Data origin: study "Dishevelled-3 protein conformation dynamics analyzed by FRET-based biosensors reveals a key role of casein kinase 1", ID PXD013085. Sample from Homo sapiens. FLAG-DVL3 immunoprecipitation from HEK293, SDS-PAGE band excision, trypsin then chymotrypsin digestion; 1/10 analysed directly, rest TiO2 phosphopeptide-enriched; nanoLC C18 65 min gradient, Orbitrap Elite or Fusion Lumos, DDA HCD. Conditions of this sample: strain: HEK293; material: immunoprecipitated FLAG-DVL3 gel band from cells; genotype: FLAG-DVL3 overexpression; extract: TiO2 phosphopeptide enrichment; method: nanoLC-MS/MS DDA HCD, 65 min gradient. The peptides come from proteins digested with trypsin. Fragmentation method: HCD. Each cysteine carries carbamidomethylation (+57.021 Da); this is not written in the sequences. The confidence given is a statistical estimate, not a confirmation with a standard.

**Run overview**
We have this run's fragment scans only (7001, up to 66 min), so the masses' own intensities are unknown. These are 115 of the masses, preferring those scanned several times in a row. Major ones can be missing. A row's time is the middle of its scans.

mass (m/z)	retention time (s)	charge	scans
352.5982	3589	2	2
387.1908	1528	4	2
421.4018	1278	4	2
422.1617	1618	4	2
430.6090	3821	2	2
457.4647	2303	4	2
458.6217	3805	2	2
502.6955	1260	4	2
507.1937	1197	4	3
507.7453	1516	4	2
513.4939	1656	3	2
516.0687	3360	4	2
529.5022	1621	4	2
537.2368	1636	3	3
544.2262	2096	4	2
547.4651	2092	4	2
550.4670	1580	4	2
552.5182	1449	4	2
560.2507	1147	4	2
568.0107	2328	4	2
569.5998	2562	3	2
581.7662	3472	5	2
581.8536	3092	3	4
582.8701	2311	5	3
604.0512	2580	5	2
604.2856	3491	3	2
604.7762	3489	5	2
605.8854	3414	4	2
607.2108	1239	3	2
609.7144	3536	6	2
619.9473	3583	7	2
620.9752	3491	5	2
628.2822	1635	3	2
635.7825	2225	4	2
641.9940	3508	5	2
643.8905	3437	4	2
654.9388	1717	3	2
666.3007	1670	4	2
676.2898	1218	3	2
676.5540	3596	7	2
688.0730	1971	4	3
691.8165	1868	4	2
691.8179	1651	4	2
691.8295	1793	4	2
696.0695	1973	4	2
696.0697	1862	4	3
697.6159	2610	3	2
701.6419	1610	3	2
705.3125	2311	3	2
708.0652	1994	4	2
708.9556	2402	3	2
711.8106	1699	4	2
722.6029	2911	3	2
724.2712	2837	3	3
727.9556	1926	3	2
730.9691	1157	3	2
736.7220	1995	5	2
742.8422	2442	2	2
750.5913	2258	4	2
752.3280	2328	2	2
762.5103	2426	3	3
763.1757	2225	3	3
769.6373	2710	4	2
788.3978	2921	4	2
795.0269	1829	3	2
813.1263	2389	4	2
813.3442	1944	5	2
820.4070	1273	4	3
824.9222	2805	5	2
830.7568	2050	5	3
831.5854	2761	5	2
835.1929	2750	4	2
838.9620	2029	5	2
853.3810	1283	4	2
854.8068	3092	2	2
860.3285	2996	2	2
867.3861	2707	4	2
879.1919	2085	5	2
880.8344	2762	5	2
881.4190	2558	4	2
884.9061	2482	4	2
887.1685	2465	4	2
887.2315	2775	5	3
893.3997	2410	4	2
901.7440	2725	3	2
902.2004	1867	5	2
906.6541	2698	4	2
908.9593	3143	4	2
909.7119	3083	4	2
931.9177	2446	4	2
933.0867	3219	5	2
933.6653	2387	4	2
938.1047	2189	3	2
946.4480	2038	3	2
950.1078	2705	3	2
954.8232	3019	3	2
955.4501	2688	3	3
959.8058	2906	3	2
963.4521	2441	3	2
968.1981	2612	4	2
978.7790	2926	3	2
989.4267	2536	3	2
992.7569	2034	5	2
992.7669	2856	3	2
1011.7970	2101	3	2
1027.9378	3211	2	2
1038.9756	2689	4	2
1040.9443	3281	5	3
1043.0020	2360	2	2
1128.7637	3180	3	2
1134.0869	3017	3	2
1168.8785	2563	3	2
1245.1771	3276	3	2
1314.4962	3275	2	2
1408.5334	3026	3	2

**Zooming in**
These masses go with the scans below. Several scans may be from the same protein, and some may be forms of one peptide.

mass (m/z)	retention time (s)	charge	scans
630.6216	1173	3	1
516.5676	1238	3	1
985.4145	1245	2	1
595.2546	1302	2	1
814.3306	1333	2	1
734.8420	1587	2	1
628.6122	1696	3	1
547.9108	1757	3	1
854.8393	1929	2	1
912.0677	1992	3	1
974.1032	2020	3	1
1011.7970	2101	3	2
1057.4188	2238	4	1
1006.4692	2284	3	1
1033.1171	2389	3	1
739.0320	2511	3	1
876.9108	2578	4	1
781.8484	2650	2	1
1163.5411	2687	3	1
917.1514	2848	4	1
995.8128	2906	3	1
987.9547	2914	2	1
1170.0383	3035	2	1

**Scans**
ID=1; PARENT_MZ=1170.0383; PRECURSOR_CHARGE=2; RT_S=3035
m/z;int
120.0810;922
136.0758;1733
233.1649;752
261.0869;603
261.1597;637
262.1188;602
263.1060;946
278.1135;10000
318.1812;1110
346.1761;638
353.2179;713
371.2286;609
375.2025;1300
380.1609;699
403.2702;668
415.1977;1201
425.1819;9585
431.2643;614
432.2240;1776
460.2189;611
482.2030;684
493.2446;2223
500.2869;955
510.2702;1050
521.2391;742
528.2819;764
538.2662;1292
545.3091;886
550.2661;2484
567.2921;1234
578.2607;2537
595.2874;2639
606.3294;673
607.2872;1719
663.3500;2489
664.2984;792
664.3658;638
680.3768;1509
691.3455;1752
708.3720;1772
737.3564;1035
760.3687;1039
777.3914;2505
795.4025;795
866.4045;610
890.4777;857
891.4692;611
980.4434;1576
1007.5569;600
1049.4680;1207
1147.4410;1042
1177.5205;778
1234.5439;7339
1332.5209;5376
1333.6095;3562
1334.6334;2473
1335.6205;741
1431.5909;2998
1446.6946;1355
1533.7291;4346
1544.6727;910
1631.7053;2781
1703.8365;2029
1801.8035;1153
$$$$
Candidates:
1. YNFLGISIVGQS[Phospho]NERGDGGIY: 99%
Peak annotations:
120.08	imm(F)
136.08	imm(Y)
233.16	int. FL-CO
261.09	b2-NH3+
261.16	int. FL
262.12	int. NF
278.11	b2+
318.18	int. FLG
371.23	int. LGIS
375.20	int. NFL
425.18	b3+
431.26	int. FLGI
432.22	int. NFLG
510.27	a4+
521.24	b4-NH3+
538.27	b4+
567.29	a5+
578.26	b5-NH3+
595.29	b5+
680.38	a6+
691.35	b6-NH3+
708.37	b6+
737.36	y7+
777.39	b7-H2O+
795.40	b7+
866.40	y8+
890.48	b8-H2O+
891.47	b8-NH3+
980.44	y9+
1007.56	b9+
1049.47	y10-H3PO4+
1147.44	y10+
1177.52	y11-H3PO4+
1234.54	y12-H3PO4+
1332.52	y12+
1333.61	y13-H3PO4+
1431.59	y13+
1446.69	y14-H3PO4+
1533.73	y15-H3PO4+
1544.67	y14+
1631.71	y15+
1703.84	y17-H3PO4+
1801.80	y17+

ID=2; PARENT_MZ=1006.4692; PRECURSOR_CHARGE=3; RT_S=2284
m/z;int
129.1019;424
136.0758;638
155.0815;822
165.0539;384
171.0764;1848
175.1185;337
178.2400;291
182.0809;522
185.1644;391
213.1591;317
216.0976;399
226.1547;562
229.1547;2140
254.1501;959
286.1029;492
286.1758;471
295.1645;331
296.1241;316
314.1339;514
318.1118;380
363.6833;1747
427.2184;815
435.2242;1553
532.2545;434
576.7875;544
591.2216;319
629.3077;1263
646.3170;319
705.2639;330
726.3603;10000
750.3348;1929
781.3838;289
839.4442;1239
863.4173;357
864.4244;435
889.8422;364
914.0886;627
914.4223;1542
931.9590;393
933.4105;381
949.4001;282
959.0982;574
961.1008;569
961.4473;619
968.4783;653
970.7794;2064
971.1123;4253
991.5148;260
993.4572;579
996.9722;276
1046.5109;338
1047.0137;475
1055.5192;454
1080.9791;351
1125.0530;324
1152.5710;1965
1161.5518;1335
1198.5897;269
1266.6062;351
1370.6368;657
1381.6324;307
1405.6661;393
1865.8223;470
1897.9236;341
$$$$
Candidates:
1. LVSAEGSHPDPAPFCADNPSELPPPMER: 99%
Peak annotations:
175.12	y1+
185.16	a2+
213.16	b2+
296.12	int. PSE-H2O
314.13	int. PSE
363.68	y6++
427.22	int. PSEL
532.25	y4+
576.79	y10++
591.22	int. PFCAD
629.31	y5+
705.26	int. PFCADN
726.36	y6+
781.38	b8+
839.44	y7+
933.41	b18++
968.48	y8+
993.46	b10+
1055.52	y9+
1152.57	y10+
1161.55	b12+
1266.61	y11+
1381.63	y12+
1405.67	b14+
1865.82	b18+

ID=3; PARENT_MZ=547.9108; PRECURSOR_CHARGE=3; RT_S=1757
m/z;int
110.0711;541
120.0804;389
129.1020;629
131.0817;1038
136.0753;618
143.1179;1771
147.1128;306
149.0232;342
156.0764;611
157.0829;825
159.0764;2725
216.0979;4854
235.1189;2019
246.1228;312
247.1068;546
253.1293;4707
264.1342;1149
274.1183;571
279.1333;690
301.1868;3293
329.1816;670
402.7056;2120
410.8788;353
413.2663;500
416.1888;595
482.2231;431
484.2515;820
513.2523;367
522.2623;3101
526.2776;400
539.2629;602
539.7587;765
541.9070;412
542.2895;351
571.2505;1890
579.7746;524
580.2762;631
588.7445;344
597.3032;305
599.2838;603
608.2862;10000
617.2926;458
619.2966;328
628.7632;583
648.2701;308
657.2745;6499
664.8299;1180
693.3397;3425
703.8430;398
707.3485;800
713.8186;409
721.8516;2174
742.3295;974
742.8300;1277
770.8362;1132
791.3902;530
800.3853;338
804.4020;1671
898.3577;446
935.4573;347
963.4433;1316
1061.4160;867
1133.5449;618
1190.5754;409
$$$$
Candidates:
1. TGGIGDSRPPS[Phospho]FHPH: 95%
Peak annotations:
110.07	imm(H)
120.08	imm(F)
131.08	a2+
156.08	y1+
159.08	b2+
216.10	b3+
235.12	y2-H2O+
253.13	y2+
301.19	a4+
329.18	b4+
416.19	int. GDSR
522.26	y9-H3PO4++
541.91	precursor-H2O+++
571.25	y9++
579.77	y10-H3PO4++
580.28	y10-H3PO4++ iso1
608.29	y11-H3PO4++
628.76	y10++
648.27	y11-H2O++
657.27	y11++
664.83	y12-H3PO4++
693.34	y13-H3PO4++
713.82	y12++
721.85	y14-H3PO4++
742.33	y13++
742.83	y13++ iso1
770.84	y14++
800.39	y7-H3PO4+
898.36	y7+

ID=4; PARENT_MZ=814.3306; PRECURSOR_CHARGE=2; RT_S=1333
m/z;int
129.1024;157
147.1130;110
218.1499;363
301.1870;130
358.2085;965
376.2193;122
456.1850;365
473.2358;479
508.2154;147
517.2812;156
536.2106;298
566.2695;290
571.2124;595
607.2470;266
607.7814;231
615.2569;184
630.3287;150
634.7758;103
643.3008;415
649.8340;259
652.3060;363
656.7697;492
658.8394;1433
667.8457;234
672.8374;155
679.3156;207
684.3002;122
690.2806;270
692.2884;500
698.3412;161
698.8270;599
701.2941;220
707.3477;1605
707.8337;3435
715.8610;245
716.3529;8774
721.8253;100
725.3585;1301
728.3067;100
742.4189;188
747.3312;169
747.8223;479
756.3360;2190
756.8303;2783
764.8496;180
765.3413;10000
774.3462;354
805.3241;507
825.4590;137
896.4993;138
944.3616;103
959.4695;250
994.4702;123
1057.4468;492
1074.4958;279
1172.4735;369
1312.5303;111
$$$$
Candidates:
1. DGPEHAT[Phospho]RLN[Deamidated]GT[Phospho]AK: 90%
Peak annotations:
129.10	y1-H2O+
147.11	y1+
218.15	y2+
301.19	y3-H3PO4+
358.21	y4-H3PO4+
456.19	y4+
473.24	y5-H3PO4+
508.22	a5+
536.21	b5+
571.21	y5+
607.25	b6+
615.26	b11++
656.77	b12-H3PO4++
679.32	y12-H3PO4++
684.30	y6+
690.28	b7-H3PO4+
692.29	b13-H3PO4++
707.83	y13-H3PO4++
728.31	y12++
742.42	y7-H3PO4+
765.34	precursor-H3PO4++
805.32	precursor-H2O++
944.36	b8+
959.47	b9-H3PO4+
994.47	y9-H3PO4+
1057.45	b9+
1074.50	b10-H3PO4+
1172.47	b10+
1312.53	b12-H3PO4+

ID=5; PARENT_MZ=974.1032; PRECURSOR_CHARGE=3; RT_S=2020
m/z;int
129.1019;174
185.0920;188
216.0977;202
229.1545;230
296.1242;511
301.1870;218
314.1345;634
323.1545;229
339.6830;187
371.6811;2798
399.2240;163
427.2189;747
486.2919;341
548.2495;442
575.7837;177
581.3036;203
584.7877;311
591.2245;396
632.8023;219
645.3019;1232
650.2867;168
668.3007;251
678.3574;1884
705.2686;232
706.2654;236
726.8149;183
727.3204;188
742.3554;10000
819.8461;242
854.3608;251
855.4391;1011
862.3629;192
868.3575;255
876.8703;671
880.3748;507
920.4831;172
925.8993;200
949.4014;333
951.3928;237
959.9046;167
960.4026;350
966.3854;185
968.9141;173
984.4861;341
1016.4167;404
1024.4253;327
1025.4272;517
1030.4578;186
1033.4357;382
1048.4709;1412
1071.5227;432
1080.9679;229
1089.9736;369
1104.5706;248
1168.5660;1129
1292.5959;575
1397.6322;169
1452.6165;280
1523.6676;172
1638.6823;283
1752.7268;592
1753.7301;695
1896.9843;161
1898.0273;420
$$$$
Candidates:
1. VSAEGSHPDPAPFCADNPSELPPPM[Oxidation]ER: 98%
Peak annotations:
185.09	int. PS
296.12	int. PSE-H2O
314.13	int. PSE
323.15	y5++
339.68	y6-CH4SO++
371.68	y6++
427.22	int. PSEL
548.25	y4+
575.78	y10-H2O++
581.30	y5-CH4SO+
584.79	y10++
591.22	int. PFCAD
632.80	y11-H2O++
645.30	y5+
650.29	b7-H2O+
668.30	b7+
678.36	y6-CH4SO+
705.27	int. PFCADN
726.81	b14++
727.32	b14++ iso1
742.36	y6+
819.85	b16++
855.44	y7+
862.36	b9-H2O+
868.36	b17-NH3++
876.87	b17++
880.37	b9+
920.48	y8-CH4SO+
959.90	b19-H2O++
960.40	b19-NH3++
968.91	b19++
984.49	y8+
1024.43	b20-H2O++
1030.46	b11-H2O+
1033.44	b20++
1048.47	b11+
1071.52	y9+
1080.97	b21-H2O++
1089.97	b21++
1104.57	y10-CH4SO+
1168.57	y10+
1292.60	b13+
1397.63	y12+
1452.62	b14+
1523.67	b15+
1638.68	b16+
1752.73	b17+
1753.73	b17+ iso1

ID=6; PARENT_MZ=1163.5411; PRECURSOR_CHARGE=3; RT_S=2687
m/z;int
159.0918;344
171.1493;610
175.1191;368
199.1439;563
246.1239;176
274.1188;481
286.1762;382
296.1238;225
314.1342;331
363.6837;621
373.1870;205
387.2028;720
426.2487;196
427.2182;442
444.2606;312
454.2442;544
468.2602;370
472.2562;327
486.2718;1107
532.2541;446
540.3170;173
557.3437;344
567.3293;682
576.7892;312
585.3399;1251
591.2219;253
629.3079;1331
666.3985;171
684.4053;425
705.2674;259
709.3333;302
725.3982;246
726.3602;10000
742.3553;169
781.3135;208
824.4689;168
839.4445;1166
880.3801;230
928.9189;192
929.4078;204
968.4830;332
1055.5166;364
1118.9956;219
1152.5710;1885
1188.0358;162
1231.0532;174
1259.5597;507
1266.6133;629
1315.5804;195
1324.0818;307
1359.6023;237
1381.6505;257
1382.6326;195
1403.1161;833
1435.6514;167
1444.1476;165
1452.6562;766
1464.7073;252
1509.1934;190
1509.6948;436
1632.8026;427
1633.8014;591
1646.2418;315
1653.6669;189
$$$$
Against scan 2, the neutral mass is about 471.22 Da heavier. Recurring here: scan 2's y6++, y7+, y8+, y9+, y10+, y10++, y11+ and y12+. Shifted by that mass: that scan's b12+ to 1632.80 (b16+ here).
Candidates:
1. VVSWLVSAEGSHPDPAPFCADNPSELPPPMER: 90%
Peak annotations:
159.09	imm(W)
171.15	a2+
175.12	y1+
199.14	b2+
246.12	int. SW-CO
274.12	int. SW
286.18	b3+
296.12	int. PSE-H2O
314.13	int. PSE
363.68	y6++
373.19	int. VSW
387.20	int. SWL
427.22	int. PSEL
444.26	a4+
454.24	b4-H2O+
472.26	b4+
486.27	int. VSWL
532.25	y4+
557.34	a5+
567.33	b5-H2O+
576.79	y10++
585.34	b5+
591.22	int. PFCAD
629.31	y5+
666.40	b6-H2O+
684.41	b6+
705.27	int. PFCADN
709.33	y6-NH3+
726.36	y6+
824.47	b8-H2O+
839.44	y7+
928.92	y16++
968.48	y8+
1055.52	y9+
1119.00	y20++
1152.57	y10+
1231.05	y22++
1259.56	y23++
1266.61	y11+
1324.08	y24++
1359.60	y25++
1381.65	y12+
1403.12	y26++
1435.65	y13-NH3+
1444.15	y27-NH3++
1464.71	b14+
1509.19	y28++
1509.69	y28++ iso1
1632.80	b16+
1633.80	b16+ iso1

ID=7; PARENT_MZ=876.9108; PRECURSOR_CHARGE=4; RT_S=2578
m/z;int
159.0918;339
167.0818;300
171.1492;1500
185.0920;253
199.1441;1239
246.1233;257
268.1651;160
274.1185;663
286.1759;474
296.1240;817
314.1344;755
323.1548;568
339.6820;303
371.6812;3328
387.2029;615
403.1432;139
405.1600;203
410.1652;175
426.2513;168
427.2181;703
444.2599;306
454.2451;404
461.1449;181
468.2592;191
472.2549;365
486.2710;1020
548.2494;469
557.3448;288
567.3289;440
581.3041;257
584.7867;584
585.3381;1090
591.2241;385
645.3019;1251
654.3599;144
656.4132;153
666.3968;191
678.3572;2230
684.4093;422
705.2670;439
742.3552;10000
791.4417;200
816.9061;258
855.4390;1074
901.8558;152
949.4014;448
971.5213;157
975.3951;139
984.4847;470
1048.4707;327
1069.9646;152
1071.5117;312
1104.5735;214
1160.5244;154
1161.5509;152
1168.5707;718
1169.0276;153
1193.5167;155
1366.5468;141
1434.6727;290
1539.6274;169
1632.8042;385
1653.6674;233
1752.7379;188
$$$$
Against scan 6, this peptide measures about 16.01 Da heavier. Shared peaks include that scan's b2+, b3+, b4+, b5+, b6+ and b16+. Shifted by that mass, divided by the ion's charge: scan 6's y6+ to 742.36, y6++ to 371.68, y7+ to 855.44, y8+ to 984.48, y9+ to 1071.51.
Candidates:
1. VVSWLVSAEGSHPDPAPFCADNPSELPPPM[Oxidation]ER: 90%
Peak annotations:
159.09	imm(W)
167.08	int. PS-H2O
171.15	a2+
185.09	int. PS
199.14	b2+
246.12	int. SW-CO
268.17	b3-H2O+
274.12	int. SW
286.18	b3+
296.12	int. PSE-H2O
314.13	int. PSE
323.15	y5++
339.68	y6-CH4SO++
371.68	y6++
387.20	int. SWL
405.16	int. PFC
427.22	int. PSEL
444.26	a4+
454.25	b4-H2O+
461.14	int. CADN
472.25	b4+
486.27	int. VSWL
548.25	y4+
557.34	a5+
567.33	b5-H2O+
581.30	y5-CH4SO+
584.79	y10++
585.34	b5+
591.22	int. PFCAD
645.30	y5+
656.41	a6+
666.40	b6-H2O+
678.36	y6-CH4SO+
684.41	b6+
705.27	int. PFCADN
742.36	y6+
791.44	y7-CH4SO+
816.91	b16++
855.44	y7+
971.52	b9+
984.48	y8+
1069.96	y19-NH3++
1071.51	y9+
1104.57	y10-CH4SO+
1160.52	b22-NH3++
1168.57	y10+
1169.03	b22++
1632.80	b16+

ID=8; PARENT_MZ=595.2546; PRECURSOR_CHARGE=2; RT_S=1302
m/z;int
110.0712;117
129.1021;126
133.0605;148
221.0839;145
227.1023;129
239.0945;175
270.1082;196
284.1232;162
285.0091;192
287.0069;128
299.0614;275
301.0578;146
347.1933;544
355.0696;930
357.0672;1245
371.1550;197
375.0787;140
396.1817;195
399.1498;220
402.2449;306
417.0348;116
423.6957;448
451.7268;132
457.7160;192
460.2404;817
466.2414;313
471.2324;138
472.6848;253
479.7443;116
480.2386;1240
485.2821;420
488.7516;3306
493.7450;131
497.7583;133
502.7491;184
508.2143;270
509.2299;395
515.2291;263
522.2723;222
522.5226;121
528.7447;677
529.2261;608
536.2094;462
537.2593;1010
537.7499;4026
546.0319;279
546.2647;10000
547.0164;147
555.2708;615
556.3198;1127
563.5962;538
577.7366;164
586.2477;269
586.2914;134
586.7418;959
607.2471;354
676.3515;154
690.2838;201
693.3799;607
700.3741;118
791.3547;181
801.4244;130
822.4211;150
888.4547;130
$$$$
Against scan 4, this peptide measures about 438.15 Da lighter. The peaks in common include that scan's b5+ and b6+. Shifted by that mass, divided by the ion's charge: scan 4's y5+ to 133.06 (y1+ here), y12++ to 509.23 (y8++ here).
Candidates:
1. DGPEHAT[Phospho]RLN: 99%
Peak annotations:
110.07	imm(H)
133.06	y1+
227.10	int. PE
270.11	b3+
284.12	int. GPE
347.19	y6-H3PO4++
371.16	a4+
396.18	y6++
399.15	b4+
402.24	y3+
423.70	b8-H3PO4++
460.24	y8-H3PO4++
472.68	b8++
480.24	b9-H3PO4++
485.28	y4-H3PO4+
488.75	y9-H3PO4++
508.21	a5+
509.23	y8++
529.23	b9++
536.21	b5+
546.26	precursor-H3PO4++
556.32	y5-H3PO4+
586.25	precursor-H2O++
586.74	precursor-NH3++
607.25	b6+
690.28	b7-H3PO4+
693.38	y6-H3PO4+
791.35	y6+
822.42	y7-H3PO4+

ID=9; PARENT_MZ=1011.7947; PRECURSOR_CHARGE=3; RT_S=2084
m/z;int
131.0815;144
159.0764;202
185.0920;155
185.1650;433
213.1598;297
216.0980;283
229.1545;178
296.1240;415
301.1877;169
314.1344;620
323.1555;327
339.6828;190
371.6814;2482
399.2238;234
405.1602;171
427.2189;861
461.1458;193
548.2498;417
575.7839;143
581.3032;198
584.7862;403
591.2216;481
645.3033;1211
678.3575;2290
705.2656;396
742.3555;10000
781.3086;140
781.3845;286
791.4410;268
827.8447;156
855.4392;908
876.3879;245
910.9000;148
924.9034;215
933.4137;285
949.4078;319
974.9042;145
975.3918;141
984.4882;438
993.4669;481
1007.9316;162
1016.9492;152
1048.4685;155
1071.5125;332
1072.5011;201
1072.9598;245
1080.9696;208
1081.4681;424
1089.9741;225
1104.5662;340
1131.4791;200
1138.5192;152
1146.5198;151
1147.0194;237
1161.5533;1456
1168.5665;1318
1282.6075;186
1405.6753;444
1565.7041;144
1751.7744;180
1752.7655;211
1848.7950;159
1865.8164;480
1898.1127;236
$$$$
Relative to scan 2, this peptide measures about 15.98 Da heavier. Shared peaks include that scan's b2+, b8+, b10+, b12+, b14+, b18+ and b18++. Shifted by that mass, divided by the ion's charge: that scan's y6++ to 371.68, y7+ to 855.44, y9+ to 1071.51, y10+ to 1168.57, y10++ to 584.79.
Candidates:
1. LVSAEGSHPDPAPFCADNPSELPPPM[Oxidation]ER: 98%
Peak annotations:
131.08	int. SA-CO
159.08	int. SA
185.09	int. PS
185.17	a2+
213.16	b2+
296.12	int. PSE-H2O
314.13	int. PSE
323.16	y5++
339.68	y6-CH4SO++
371.68	y6++
405.16	int. PFC
427.22	int. PSEL
461.15	int. CADN
548.25	y4+
575.78	y10-H2O++
581.30	y5-CH4SO+
584.79	y10++
591.22	int. PFCAD
645.30	y5+
678.36	y6-CH4SO+
705.27	int. PFCADN
742.36	y6+
781.38	b8+
791.44	y7-CH4SO+
855.44	y7+
876.39	b17++
924.90	b18-NH3++
933.41	b18++
984.49	y8+
993.47	b10+
1071.51	y9+
1072.50	b11-H2O+
1080.97	b21-H2O++
1081.47	b21-NH3++
1089.97	b21++
1104.57	y10-CH4SO+
1146.52	b22++
1147.02	b22++ iso1
1161.55	b12+
1168.57	y10+
1282.61	y11+
1405.68	b14+
1565.70	b15+
1751.77	b17+
1752.77	b17+ iso1
1848.80	b18-NH3+
1865.82	b18+

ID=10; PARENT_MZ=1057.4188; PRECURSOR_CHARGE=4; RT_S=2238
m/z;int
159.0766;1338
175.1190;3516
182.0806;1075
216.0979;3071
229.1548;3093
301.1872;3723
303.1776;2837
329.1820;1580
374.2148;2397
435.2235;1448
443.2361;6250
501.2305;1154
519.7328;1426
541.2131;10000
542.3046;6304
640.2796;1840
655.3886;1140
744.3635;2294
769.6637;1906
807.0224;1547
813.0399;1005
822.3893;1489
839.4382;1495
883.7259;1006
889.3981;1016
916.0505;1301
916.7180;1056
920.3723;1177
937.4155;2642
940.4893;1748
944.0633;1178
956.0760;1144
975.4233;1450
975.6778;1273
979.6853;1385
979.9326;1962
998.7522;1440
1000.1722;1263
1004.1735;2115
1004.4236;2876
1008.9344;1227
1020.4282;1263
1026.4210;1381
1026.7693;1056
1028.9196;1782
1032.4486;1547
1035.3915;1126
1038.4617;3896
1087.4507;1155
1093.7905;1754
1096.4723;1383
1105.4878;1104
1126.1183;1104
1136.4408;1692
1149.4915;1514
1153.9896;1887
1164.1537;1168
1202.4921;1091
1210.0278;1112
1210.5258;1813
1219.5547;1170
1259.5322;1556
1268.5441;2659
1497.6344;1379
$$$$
Relative to scan 3, this peptide measures about 2584.94 Da heavier. The peaks in common include scan 3's b2+, b3+ and b4+.
Candidates:
1. TGGIGDSRPPS[Phospho]FHPHAGGGS[Phospho]QENLDNDTETDS[Phospho]LVS[Phospho]AQR: 65%
2. TGGIGDS[Phospho]RPPS[Phospho]FHPHAGGGSQENLDNDTETDS[Phospho]LVS[Phospho]AQR: 15%
3. TGGIGDS[Phospho]RPPSFHPHAGGGS[Phospho]QENLDNDTETDS[Phospho]LVS[Phospho]AQR: 5%
Peak annotations for the leading candidate:
159.08	b2+
175.12	y1+
216.10	b3+
301.19	a4+
303.18	y2+
329.18	b4+
374.21	y3+
443.24	y4-H3PO4+
501.23	b6+
519.73	y9-H3PO4++
541.21	y4+
542.30	y5-H3PO4+
640.28	y5+
655.39	y6-H3PO4+
744.36	b8+
822.39	y7-H3PO4+
920.37	y7+
937.42	y8-H3PO4+
1035.39	y8+
1038.46	y9-H3PO4+
1087.45	b11-H2O+
1096.47	b22-H3PO4++
1136.44	y9+
1210.03	b24-H3PO4++
1210.53	b24-H3PO4++ iso1
1268.54	y11-H3PO4+
1497.63	y13-H3PO4+

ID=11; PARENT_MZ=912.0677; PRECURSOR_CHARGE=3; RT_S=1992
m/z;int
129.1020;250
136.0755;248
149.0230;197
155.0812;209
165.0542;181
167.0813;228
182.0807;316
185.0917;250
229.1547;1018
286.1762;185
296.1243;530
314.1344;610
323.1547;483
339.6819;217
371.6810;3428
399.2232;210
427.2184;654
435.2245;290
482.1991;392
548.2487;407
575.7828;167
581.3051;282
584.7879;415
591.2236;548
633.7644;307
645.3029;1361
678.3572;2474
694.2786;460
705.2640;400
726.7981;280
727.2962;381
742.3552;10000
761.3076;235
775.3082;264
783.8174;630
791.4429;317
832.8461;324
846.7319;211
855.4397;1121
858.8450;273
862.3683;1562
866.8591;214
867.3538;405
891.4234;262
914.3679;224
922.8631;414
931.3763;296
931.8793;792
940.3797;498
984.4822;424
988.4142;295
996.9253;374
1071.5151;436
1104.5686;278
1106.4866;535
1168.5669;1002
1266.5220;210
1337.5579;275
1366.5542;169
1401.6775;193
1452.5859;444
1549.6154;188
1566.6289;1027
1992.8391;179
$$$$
Compared with scan 5, this peptide measures about 186.11 Da lighter. The peaks in common include that scan's y5++, y6+, y6++, y7+, y8+, y9+, y10+ and y10++. Moved by the same mass: that scan's b7+ to 482.20 (b5+ here), b9+ to 694.28 (b7+ here), b11+ to 862.37 (b9+ here), b13+ to 1106.49 (b11+ here), b14+ to 1266.52 (b12+ here).
Candidates:
1. AEGSHPDPAPFCADNPSELPPPM[Oxidation]ER: 99%
Peak annotations:
167.08	int. PS-H2O
185.09	int. PS
296.12	int. PSE-H2O
314.13	int. PSE
323.15	y5++
339.68	y6-CH4SO++
371.68	y6++
427.22	int. PSEL
482.20	b5+
548.25	y4+
575.78	y10-H2O++
581.31	y5-CH4SO+
584.79	y10++
591.22	int. PFCAD
633.76	b12++
645.30	y5+
678.36	y6-CH4SO+
694.28	b7+
705.26	int. PFCADN
726.80	b14++
727.30	b14++ iso1
742.36	y6+
775.31	b15-NH3++
783.82	b15++
791.44	y7-CH4SO+
855.44	y7+
862.37	b9+
866.86	b17-H2O++
867.35	b17-NH3++
931.38	b18-H2O++
940.38	b18++
984.48	y8+
988.41	b19-NH3++
996.93	b19++
1071.52	y9+
1104.57	y10-CH4SO+
1106.49	b11+
1168.57	y10+
1266.52	b12+
1337.56	b13+
1452.59	b14+
1566.63	b15+
1992.84	b19+

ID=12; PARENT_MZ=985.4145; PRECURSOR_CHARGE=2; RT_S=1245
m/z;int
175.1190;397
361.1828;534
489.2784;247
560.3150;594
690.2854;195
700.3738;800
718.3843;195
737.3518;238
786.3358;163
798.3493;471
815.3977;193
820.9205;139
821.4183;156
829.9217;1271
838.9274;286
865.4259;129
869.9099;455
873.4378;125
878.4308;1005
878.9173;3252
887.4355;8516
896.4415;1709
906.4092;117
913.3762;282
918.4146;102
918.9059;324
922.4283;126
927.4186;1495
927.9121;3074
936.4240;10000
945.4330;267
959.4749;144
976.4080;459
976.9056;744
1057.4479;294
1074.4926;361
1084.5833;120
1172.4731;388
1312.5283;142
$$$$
Relative to scan 4, this peptide measures about 342.17 Da heavier. The peaks in common include that scan's b9+ and b10+. Shifted by that mass: that scan's y1+ to 489.28 (y4+ here), y2+ to 560.32 (y5+ here), y4+ to 798.35 (y7+ here), y5+ to 913.38 (y8+ here).
Candidates:
1. DGPEHAT[Phospho]RLN[Deamidated]GT[Phospho]AKGER: 90%
Peak annotations:
175.12	y1+
361.18	y3+
489.28	y4+
560.32	y5+
690.29	b7-H3PO4+
700.37	y7-H3PO4+
737.35	y13-H3PO4++
786.34	y13++
798.35	y7+
815.40	y8-H3PO4+
878.92	y16-H3PO4++
913.38	y8+
936.42	precursor-H3PO4++
959.47	b9-H3PO4+
976.41	precursor-H2O++
976.91	precursor-NH3++
1057.45	b9+
1074.49	b10-H3PO4+
1084.58	y10-H3PO4+
1172.47	b10+
1312.53	b12-H3PO4+

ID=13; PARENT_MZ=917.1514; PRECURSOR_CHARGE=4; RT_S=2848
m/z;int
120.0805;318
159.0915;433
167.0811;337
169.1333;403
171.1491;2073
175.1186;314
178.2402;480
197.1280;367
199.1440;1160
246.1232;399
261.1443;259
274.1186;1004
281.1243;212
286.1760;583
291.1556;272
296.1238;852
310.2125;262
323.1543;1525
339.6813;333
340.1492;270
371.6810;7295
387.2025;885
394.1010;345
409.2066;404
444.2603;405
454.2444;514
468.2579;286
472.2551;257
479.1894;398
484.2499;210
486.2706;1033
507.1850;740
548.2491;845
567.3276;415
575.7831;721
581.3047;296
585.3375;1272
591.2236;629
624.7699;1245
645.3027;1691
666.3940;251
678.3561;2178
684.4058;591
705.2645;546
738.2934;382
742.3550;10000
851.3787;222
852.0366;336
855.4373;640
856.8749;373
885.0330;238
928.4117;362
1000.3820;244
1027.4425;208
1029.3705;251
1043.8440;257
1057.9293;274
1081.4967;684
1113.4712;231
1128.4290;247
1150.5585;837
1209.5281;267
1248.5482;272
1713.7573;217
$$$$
Candidates:
1. VVSWLVSAEGS[Phospho]HPDPAPFCADNPS[Phospho]ELPPPM[Oxidation]ER as its M+1 isotope: 55%
2. VVSWLVS[Phospho]AEGSHPDPAPFCADNPS[Phospho]ELPPPM[Oxidation]ER as its M+1 isotope: 30%
Peak annotations for the leading candidate:
120.08	imm(F)
159.09	imm(W)
171.15	a2+
175.12	y1+
199.14	b2+
246.12	int. SW-CO
274.12	int. SW
286.18	b3+
291.16	y5-CH4SO++
323.15	y5++
339.68	y6-CH4SO++
371.68	y6++
387.20	int. SWL
394.10	int. PS[Phospho]E
444.26	a4+
454.24	b4-H2O+
472.26	b4+
484.25	y4-CH4SO+
486.27	int. VSWL
507.19	int. PS[Phospho]EL
548.25	y4+
567.33	b5-H2O+
575.78	y10-H3PO4++
581.30	y5-CH4SO+
585.34	b5+
591.22	int. PFCAD
624.77	y10++
645.30	y5+
666.39	b6-H2O+
678.36	y6-CH4SO+
684.41	b6+
705.26	int. PFCADN
742.36	y6+
855.44	y7+
1150.56	y10-H3PO4+

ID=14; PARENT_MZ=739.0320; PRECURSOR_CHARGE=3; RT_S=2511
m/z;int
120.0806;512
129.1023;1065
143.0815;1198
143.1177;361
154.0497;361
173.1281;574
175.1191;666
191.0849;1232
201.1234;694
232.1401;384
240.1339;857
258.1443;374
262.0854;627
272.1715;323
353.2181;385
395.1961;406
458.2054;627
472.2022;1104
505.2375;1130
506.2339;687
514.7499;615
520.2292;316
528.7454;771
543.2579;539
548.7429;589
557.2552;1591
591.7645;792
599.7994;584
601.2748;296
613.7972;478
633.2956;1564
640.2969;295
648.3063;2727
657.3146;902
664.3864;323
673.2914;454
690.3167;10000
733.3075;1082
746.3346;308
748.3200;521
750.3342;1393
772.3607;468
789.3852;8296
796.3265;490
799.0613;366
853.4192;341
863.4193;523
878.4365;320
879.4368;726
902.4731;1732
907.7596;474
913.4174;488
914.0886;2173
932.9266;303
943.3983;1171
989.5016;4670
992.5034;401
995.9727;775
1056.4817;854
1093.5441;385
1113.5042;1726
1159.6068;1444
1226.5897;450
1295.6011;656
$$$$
Candidates:
1. NM[Oxidation]EKYNFLGISIVGQSNER: 99%
Peak annotations:
120.08	imm(F)
173.13	int. IS-CO
175.12	y1+
201.12	int. IS
240.13	int. EK-H2O
258.14	int. EK
262.09	b2+
395.20	y7++
472.20	b7++
505.24	y4+
520.23	b8-NH3++
528.75	b8++
548.74	b9-NH3++
557.26	b9++
613.80	b10++
633.30	y5+
648.31	b11-H2O++
657.31	b11++
673.29	y6-NH3+
690.32	y6+
772.36	y7-NH3+
789.39	y7+
796.33	b6+
902.47	y8+
943.40	b7+
989.50	y9+
1056.48	b8+
1113.50	b9+
1159.61	y11+
1226.59	b10+
1295.60	b11-H2O+

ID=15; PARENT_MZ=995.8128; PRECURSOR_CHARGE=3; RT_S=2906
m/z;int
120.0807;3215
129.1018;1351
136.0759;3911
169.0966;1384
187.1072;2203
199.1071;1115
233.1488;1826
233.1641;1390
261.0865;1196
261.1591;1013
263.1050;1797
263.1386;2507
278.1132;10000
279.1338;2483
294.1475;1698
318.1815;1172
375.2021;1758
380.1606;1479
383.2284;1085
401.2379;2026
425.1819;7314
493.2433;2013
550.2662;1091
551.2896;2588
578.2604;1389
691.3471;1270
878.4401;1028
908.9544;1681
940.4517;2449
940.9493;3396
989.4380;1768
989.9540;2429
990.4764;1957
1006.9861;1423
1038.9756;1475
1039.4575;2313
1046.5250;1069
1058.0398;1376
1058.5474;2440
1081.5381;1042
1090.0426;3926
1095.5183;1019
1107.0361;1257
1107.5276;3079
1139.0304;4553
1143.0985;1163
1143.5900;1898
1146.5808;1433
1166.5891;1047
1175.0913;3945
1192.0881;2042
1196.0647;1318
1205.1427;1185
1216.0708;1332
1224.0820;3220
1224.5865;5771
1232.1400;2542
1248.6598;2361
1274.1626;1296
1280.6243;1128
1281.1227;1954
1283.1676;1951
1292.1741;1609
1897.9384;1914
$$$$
Candidates:
1. YNFLGISIVGQS[Phospho]NERGDGGIYIGSIM[Oxidation]K as its M+1 isotope: 80%
2. YNFLGISIVGQSNERGDGGIYIGS[Phospho]IM[Oxidation]K as its M+1 isotope: 10%
Peak annotations for the leading candidate:
120.08	imm(F)
129.10	y1-H2O+
136.08	imm(Y)
233.16	int. FL-CO
261.09	b2-NH3+
261.16	int. FL
278.11	b2+
294.15	y2+
318.18	int. FLG
375.20	int. NFL
425.18	b3+
551.29	y5+
578.26	b5-NH3+
691.35	b6-NH3+
940.45	y18-H3PO4++
940.95	y18-H3PO4++ iso1
989.44	y18++
1038.98	y19++
1046.53	y20-H3PO4++
1090.04	y21-H3PO4++
1095.52	y20++
1107.04	y21-CH4SO++
1139.03	y21++
1146.58	y22-H3PO4++
1175.09	y23-H3PO4++
1192.09	y23-CH4SO++
1224.08	y23++
1224.59	y23++ iso1
1280.62	y24++
1281.12	y24++ iso1

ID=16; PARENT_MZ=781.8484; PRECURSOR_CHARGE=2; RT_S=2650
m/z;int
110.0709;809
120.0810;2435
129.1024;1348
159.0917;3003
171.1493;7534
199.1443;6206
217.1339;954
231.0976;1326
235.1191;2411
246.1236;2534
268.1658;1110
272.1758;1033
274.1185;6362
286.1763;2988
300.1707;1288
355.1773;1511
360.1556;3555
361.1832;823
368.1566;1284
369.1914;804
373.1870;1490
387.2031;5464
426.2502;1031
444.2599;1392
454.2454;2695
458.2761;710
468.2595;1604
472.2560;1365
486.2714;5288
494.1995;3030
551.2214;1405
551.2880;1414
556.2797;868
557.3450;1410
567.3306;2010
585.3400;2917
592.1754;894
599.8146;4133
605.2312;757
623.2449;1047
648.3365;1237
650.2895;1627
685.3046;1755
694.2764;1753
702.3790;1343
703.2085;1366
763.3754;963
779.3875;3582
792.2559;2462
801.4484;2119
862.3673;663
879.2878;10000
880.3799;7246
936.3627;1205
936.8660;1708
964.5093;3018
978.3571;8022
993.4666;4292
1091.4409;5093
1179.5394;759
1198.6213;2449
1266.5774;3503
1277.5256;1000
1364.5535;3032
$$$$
Relative to scan 6, the neutral mass is about 1925.92 Da lighter. The peaks in common include scan 6's b2+, b3+, b4+ and b5+.
Candidates:
1. VVSWLVSAEGS[Phospho]HPD: 99%
Peak annotations:
110.07	imm(H)
159.09	imm(W)
171.15	a2+
199.14	b2+
231.10	y2+
235.12	int. HP
246.12	int. SW-CO
268.17	b3-H2O+
272.18	int. WL-CO
274.12	int. SW
286.18	b3+
300.17	int. WL
355.18	int. VSW-H2O
368.16	y3+
369.19	int. SWL-H2O
373.19	int. VSW
387.20	int. SWL
444.26	a4+
454.25	b4-H2O+
472.26	b4+
486.27	int. VSWL
494.20	y5-H3PO4+
557.35	a5+
567.33	b5-H2O+
585.34	b5+
592.18	y5+
623.24	y6-H3PO4+
694.28	y7-H3PO4+
703.21	y6-H2O+
792.26	y7+
879.29	y8+
880.38	y9-H3PO4+
978.36	y9+
993.47	y10-H3PO4+
1091.44	y10+
1179.54	y11-H3PO4+
1266.58	y12-H3PO4+
1277.53	y11+
1364.55	y12+

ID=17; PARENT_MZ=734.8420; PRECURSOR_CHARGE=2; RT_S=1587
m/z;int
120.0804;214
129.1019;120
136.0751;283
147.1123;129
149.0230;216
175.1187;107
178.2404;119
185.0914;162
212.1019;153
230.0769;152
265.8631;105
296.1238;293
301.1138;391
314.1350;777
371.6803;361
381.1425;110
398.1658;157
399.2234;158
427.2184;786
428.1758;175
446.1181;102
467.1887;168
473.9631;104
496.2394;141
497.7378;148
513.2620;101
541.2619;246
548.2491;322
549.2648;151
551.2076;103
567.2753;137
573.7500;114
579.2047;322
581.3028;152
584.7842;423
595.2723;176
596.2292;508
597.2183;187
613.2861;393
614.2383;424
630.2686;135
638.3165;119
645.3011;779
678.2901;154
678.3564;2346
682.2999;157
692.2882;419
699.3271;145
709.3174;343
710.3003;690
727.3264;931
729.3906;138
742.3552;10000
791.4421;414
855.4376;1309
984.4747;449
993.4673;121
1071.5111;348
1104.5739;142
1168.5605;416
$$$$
Against scan 11, the neutral mass is about 1265.51 Da lighter. Shared peaks include scan 11's y5+, y6+, y6++, y7+, y8+, y9+, y10+ and y10++. Moved by the same mass: scan 11's b15+ to 301.11 (b3+ here), b19+ to 727.33 (b7+ here).
Candidates:
1. ADNPSELPPPM[Oxidation]ER: 99%
Peak annotations:
175.12	y1+
185.09	int. PS
212.10	int. NP
230.08	int. DN
296.12	int. PSE-H2O
301.11	b3+
314.14	int. PSE
371.68	y6++
381.14	b4-NH3+
398.17	b4+
427.22	int. PSEL
428.18	int. NPSE
467.19	b5-H2O+
548.25	y4+
581.30	y5-CH4SO+
584.78	y10++
596.23	b6-H2O+
597.22	b6-NH3+
614.24	b6+
645.30	y5+
678.36	y6-CH4SO+
699.33	y12++
709.32	b7-H2O+
710.30	b7-NH3+
727.33	b7+
742.36	y6+
791.44	y7-CH4SO+
855.44	y7+
984.47	y8+
1071.51	y9+
1168.56	y10+

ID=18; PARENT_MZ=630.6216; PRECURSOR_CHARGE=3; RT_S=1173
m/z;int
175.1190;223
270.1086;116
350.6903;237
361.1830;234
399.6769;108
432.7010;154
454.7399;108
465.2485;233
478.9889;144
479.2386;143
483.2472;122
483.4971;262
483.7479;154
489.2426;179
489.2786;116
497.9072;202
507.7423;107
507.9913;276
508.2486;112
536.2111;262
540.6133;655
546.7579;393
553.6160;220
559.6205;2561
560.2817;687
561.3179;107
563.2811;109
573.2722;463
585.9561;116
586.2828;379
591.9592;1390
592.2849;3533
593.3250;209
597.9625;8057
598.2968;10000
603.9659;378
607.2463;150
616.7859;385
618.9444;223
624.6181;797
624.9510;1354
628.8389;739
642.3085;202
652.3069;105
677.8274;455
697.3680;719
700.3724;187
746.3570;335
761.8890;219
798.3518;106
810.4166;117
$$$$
Compared with scan 12, the neutral mass is about 79.97 Da lighter. Recurring here: that scan's y1+, y3+, y4+ and y7+. Shifted by that mass, divided by the ion's charge: scan 12's y13++ to 746.36.
Candidates:
1. DGPEHATRLN[Deamidated]GT[Phospho]AKGER: 85%
Peak annotations:
175.12	y1+
270.11	b3+
350.69	y7-H3PO4++
361.18	y3+
399.68	y7++
432.70	b8++
489.24	b9++
489.28	y4+
536.21	b5+
546.76	b10++
573.27	y15+++
593.33	y11-H3PO4++
597.96	precursor-H3PO4+++
598.30	precursor-H3PO4+++ iso1
607.25	b6+
616.79	b12-H3PO4++
624.62	precursor-H2O+++
624.95	precursor-NH3+++
628.84	y12-H3PO4++
642.31	y11++
652.31	b13-H3PO4++
677.83	y12++
697.37	y13-H3PO4++
700.37	y7-H3PO4+
746.36	y13++
761.89	y14-H3PO4++
798.35	y7+
810.42	y15-H3PO4++

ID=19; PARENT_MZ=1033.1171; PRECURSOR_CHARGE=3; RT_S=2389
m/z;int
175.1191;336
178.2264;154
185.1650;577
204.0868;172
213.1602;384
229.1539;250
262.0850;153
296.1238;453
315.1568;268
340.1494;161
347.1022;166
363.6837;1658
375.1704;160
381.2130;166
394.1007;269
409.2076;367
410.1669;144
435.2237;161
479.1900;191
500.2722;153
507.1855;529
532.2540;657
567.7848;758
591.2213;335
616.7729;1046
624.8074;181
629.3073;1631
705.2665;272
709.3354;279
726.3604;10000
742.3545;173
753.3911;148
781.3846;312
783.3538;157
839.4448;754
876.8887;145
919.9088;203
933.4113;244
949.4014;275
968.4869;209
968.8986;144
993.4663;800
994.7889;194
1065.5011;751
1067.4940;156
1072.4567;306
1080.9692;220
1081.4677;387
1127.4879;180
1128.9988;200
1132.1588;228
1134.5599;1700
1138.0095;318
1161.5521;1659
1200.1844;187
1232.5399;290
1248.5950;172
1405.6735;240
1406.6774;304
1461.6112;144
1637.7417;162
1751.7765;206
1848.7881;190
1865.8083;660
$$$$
Against scan 2, the neutral mass is about 79.94 Da heavier. Shared peaks include scan 2's b18++, y1+, y4+, y5+, y6+, y6++, y7+ and y8+. Shifted by that mass, divided by the ion's charge: that scan's y10+ to 1232.54, y10++ to 616.77.
Candidates:
1. LVSAEGSHPDPAPFCADNPS[Phospho]ELPPPMER: 99%
Peak annotations:
175.12	y1+
185.17	a2+
213.16	b2+
315.16	y5++
347.10	int. CAD
363.68	y6++
394.10	int. PS[Phospho]E
500.27	b5+
507.19	int. PS[Phospho]EL
532.25	y4+
567.78	y10-H3PO4++
591.22	int. PFCAD
616.77	y10++
624.81	y11-H3PO4++
629.31	y5+
705.27	int. PFCADN
709.34	y6-NH3+
726.36	y6+
753.39	a8+
781.38	b8+
783.35	b15++
839.44	y7+
919.91	y16-H3PO4++
933.41	b18++
968.49	y8+
968.90	y16++
993.47	b10+
1080.97	b21-H3PO4++
1081.47	b21-H3PO4++ iso1
1134.56	y10-H3PO4+
1161.55	b12+
1232.54	y10+
1248.60	y11-H3PO4+
1405.67	b14+
1406.68	b14+ iso1
1461.61	y12+
1751.78	b17+
1848.79	b18-NH3+
1865.81	b18+

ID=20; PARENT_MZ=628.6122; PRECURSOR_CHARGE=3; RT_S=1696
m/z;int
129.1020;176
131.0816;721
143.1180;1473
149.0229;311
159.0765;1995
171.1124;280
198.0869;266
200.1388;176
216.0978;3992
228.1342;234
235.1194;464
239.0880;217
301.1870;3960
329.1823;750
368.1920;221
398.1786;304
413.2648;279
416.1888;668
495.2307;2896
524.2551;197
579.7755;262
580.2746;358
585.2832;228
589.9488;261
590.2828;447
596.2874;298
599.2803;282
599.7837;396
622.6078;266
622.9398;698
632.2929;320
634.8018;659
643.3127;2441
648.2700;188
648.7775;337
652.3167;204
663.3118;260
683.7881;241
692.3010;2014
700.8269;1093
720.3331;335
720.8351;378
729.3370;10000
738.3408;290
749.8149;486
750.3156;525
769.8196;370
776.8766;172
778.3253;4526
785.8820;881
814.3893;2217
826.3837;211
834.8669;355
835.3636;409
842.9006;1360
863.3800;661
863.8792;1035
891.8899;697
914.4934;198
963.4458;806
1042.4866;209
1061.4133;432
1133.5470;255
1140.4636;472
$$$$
Compared with scan 3, this peptide measures about 242.10 Da heavier. Shared peaks include that scan's b2+, b3+ and b4+. Moved by the same mass, divided by the ion's charge: that scan's y1+ to 398.18 (y5+ here), y2+ to 495.23 (y6+ here), y7+ to 1140.46 (y11+ here), y9++ to 692.30 (y13++ here), y10++ to 749.81 (y14++ here).
Candidates:
1. TGGIGDSRPPS[Phospho]FHPHAGGG: 65%
2. TGGIGDS[Phospho]RPPSFHPHAGGG: 35%
Peak annotations for the leading candidate:
131.08	a2+
143.12	int. GI-CO
159.08	b2+
171.11	int. GI
198.09	b3-H2O+
216.10	b3+
228.13	int. GGI
235.12	int. HP
301.19	a4+
329.18	b4+
368.19	b5-H2O+
398.18	y5+
416.19	int. GDSR
495.23	y6+
622.61	precursor-H2O+++
622.94	precursor-NH3+++
632.29	y7+
643.31	y13-H3PO4++
683.79	y13-NH3++
692.30	y13++
700.83	y14-H3PO4++
729.34	y15-H3PO4++
749.81	y14++
750.32	y14++ iso1
769.82	y15-NH3++
778.33	y15++
785.88	y16-H3PO4++
814.39	y17-H3PO4++
834.87	y16++
835.36	y16++ iso1
842.90	y18-H3PO4++
863.38	y17++
863.88	y17++ iso1
891.89	y18++
1042.49	y11-H3PO4+
1140.46	y11+

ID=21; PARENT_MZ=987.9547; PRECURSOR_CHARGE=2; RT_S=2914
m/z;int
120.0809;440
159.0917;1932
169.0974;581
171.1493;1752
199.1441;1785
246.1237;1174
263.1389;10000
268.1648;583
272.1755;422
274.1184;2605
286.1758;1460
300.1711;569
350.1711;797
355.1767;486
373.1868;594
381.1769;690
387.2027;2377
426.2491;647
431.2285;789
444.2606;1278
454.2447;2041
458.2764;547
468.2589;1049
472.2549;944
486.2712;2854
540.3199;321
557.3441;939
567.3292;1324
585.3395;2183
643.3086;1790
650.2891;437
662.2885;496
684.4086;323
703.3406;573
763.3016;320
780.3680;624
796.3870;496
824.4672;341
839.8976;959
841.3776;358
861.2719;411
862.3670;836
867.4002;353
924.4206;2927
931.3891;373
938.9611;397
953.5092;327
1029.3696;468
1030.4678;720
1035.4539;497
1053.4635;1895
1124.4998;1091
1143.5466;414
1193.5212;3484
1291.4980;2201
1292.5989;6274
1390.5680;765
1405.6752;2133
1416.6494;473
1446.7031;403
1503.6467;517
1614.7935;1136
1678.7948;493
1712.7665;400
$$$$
Compared with scan 16, this peptide measures about 412.21 Da heavier. Shared peaks include that scan's b2+, b3+, b4+ and b5+. Moved by the same mass: that scan's y2+ to 643.31 (y6+ here), y3+ to 780.37 (y7+ here), y8+ to 1291.50 (y12+ here), y9+ to 1390.57 (y13+ here), y10+ to 1503.65 (y14+ here).
Candidates:
1. VVSWLVS[Phospho]AEGSHPDPAPF: 99%
Peak annotations:
120.08	imm(F)
159.09	imm(W)
169.10	int. PA
171.15	a2+
199.14	b2+
246.12	int. SW-CO
263.14	y2+
268.16	b3-H2O+
272.18	int. WL-CO
274.12	int. SW
286.18	b3+
300.17	int. WL
355.18	int. VSW-H2O
373.19	int. VSW
381.18	int. PDPA
387.20	int. SWL
431.23	y4+
444.26	a4+
454.24	b4-H2O+
472.25	b4+
486.27	int. VSWL
557.34	a5+
567.33	b5-H2O+
585.34	b5+
643.31	y6+
684.41	b6+
703.34	y14-H3PO4++
780.37	y7+
796.39	y15-H3PO4++
824.47	b8-H3PO4+
839.90	y16-H3PO4++
867.40	y8+
924.42	y9+
938.96	precursor-H3PO4++
953.51	b9-H3PO4+
1035.45	y10-H2O+
1053.46	y10+
1124.50	y11+
1193.52	y12-H3PO4+
1291.50	y12+
1292.60	y13-H3PO4+
1390.57	y13+
1405.68	y14-H3PO4+
1446.70	b14-H3PO4+
1503.65	y14+
1614.79	b16-H3PO4+
1678.79	y16-H3PO4+
1712.77	b16+

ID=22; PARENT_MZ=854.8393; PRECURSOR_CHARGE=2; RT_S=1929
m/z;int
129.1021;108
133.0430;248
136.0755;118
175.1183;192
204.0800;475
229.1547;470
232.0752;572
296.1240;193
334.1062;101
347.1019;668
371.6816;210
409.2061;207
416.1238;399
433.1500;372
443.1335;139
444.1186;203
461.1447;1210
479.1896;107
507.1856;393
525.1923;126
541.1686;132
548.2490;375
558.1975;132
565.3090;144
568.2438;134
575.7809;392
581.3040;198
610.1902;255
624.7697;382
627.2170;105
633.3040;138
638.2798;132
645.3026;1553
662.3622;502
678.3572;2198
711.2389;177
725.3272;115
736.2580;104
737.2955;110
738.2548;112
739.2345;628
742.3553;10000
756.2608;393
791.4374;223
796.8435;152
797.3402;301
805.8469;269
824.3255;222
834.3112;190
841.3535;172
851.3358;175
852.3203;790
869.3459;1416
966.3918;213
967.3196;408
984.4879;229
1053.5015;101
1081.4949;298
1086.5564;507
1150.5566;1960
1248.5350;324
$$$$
Relative to scan 17, the neutral mass is about 239.99 Da heavier. Recurring here: that scan's y1+, y4+, y5+, y6+ and y8+. Moved by the same mass: that scan's b7+ to 967.32 (b8+ here).
Candidates:
1. CADNPS[Phospho]ELPPPM[Oxidation]ER: 99%
Peak annotations:
133.04	a1+
175.12	y1+
204.08	a2+
232.08	b2+
347.10	b3+
433.15	a4+
443.13	b4-H2O+
444.12	b4-NH3+
461.14	b4+
507.19	int. PS[Phospho]EL
541.17	b5-NH3+
548.25	y4+
558.20	b5+
568.24	int. PPPM[Oxidation]E
575.78	y10-H3PO4++
581.30	y5-CH4SO+
624.77	y10++
627.22	b6-H3PO4+
645.30	y5+
678.36	y6-CH4SO+
725.33	y6-NH3+
742.36	y6+
756.26	b7-H3PO4+
791.44	y7-CH4SO+
805.85	precursor-H3PO4++
869.35	b8-H3PO4+
966.39	b9-H3PO4+
967.32	b8+
984.49	y8+
1053.50	y9-H3PO4+
1150.56	y10-H3PO4+
1248.54	y10+

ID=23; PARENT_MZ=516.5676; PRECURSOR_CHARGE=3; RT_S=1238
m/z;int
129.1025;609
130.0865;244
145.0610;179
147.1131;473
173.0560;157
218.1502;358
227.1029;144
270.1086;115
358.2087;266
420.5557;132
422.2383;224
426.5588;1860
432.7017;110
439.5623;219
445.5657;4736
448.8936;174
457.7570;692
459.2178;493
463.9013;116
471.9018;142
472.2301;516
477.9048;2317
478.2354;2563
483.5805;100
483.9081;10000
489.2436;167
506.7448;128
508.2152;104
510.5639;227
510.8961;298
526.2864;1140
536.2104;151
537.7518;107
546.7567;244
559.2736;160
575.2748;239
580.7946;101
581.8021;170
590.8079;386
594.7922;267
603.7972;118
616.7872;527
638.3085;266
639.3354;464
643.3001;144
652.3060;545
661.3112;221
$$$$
Compared with scan 4, the neutral mass is about 79.97 Da lighter. Recurring here: that scan's b5+, y1+ and y2+.
Candidates:
1. DGPEHATRLN[Deamidated]GT[Phospho]AK: 85%
Peak annotations:
129.10	y1-H2O+
130.09	y1-NH3+
145.06	a2+
147.11	y1+
173.06	b2+
218.15	y2+
227.10	int. PE
270.11	b3+
358.21	y4-H3PO4+
422.24	y8-H3PO4++
432.70	b8++
457.76	y9-H3PO4++
459.22	y12+++
483.91	precursor-H3PO4+++
489.24	b9++
506.74	y9++
508.22	a5+
510.56	precursor-H2O+++
510.90	precursor-NH3+++
526.29	y10-H3PO4++
536.21	b5+
537.75	b10-H2O++
546.76	b10++
590.81	y11-H3PO4++
616.79	b12-H3PO4++
639.34	y12-H3PO4++
652.31	b13-H3PO4++

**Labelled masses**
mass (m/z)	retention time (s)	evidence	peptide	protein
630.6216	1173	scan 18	DGPEHATRLN[Deamidated]GT[Phospho]AKGER	DVL3
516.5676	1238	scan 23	DGPEHATRLN[Deamidated]GT[Phospho]AK	DVL3
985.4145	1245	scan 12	DGPEHAT[Phospho]RLN[Deamidated]GT[Phospho]AKGER	DVL3
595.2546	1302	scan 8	DGPEHAT[Phospho]RLN	DVL3
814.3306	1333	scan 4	DGPEHAT[Phospho]RLN[Deamidated]GT[Phospho]AK	DVL3
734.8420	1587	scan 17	ADNPSELPPPM[Oxidation]ER	DVL3
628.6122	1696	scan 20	TGGIGDSRPPS[Phospho]FHPHAGGG (site uncertain)	DVL3
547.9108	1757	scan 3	TGGIGDSRPPS[Phospho]FHPH	DVL3
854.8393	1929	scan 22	CADNPS[Phospho]ELPPPM[Oxidation]ER	DVL3
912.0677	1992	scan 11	AEGSHPDPAPFCADNPSELPPPM[Oxidation]ER	DVL3
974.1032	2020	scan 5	VSAEGSHPDPAPFCADNPSELPPPM[Oxidation]ER	DVL3
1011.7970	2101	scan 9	LVSAEGSHPDPAPFCADNPSELPPPM[Oxidation]ER	DVL3
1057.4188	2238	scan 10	TGGIGDSRPPS[Phospho]FHPHAGGGS[Phospho]QENLDNDTETDS[Phospho]LVS[Phospho]AQR (site uncertain)	DVL3
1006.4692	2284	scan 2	LVSAEGSHPDPAPFCADNPSELPPPMER	DVL3
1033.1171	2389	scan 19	LVSAEGSHPDPAPFCADNPS[Phospho]ELPPPMER	DVL3
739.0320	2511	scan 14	NM[Oxidation]EKYNFLGISIVGQSNER	DVL3 (or a close relative)
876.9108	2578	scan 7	VVSWLVSAEGSHPDPAPFCADNPSELPPPM[Oxidation]ER	DVL3
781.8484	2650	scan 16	VVSWLVSAEGS[Phospho]HPD	DVL3
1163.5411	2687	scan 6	VVSWLVSAEGSHPDPAPFCADNPSELPPPMER	DVL3
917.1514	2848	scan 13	VVSWLVSAEGS[Phospho]HPDPAPFCADNPS[Phospho]ELPPPM[Oxidation]ER as its M+1 isotope (site uncertain)	DVL3
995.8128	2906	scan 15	YNFLGISIVGQS[Phospho]NERGDGGIYIGSIM[Oxidation]K as its M+1 isotope (site uncertain)	DVL3 (or a close relative)
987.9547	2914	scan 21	VVSWLVS[Phospho]AEGSHPDPAPF	DVL3
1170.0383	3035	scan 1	YNFLGISIVGQS[Phospho]NERGDGGIY	DVL3 (or a close relative)

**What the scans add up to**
- Scans 1, 2, 3, 4, 5, 6, 7, 8, 9, 10, 11, 12, 13, 14, 15, 16, 17, 18, 19, 20, 21, 22 and 23: 17 peptides of Segment polarity protein dishevelled homolog DVL-3 (DVL3, Q92997). These scans cover residues 74-143, 150-166 and 253-283 of its 716 residues. 3 of the peptides could also come from a close relative.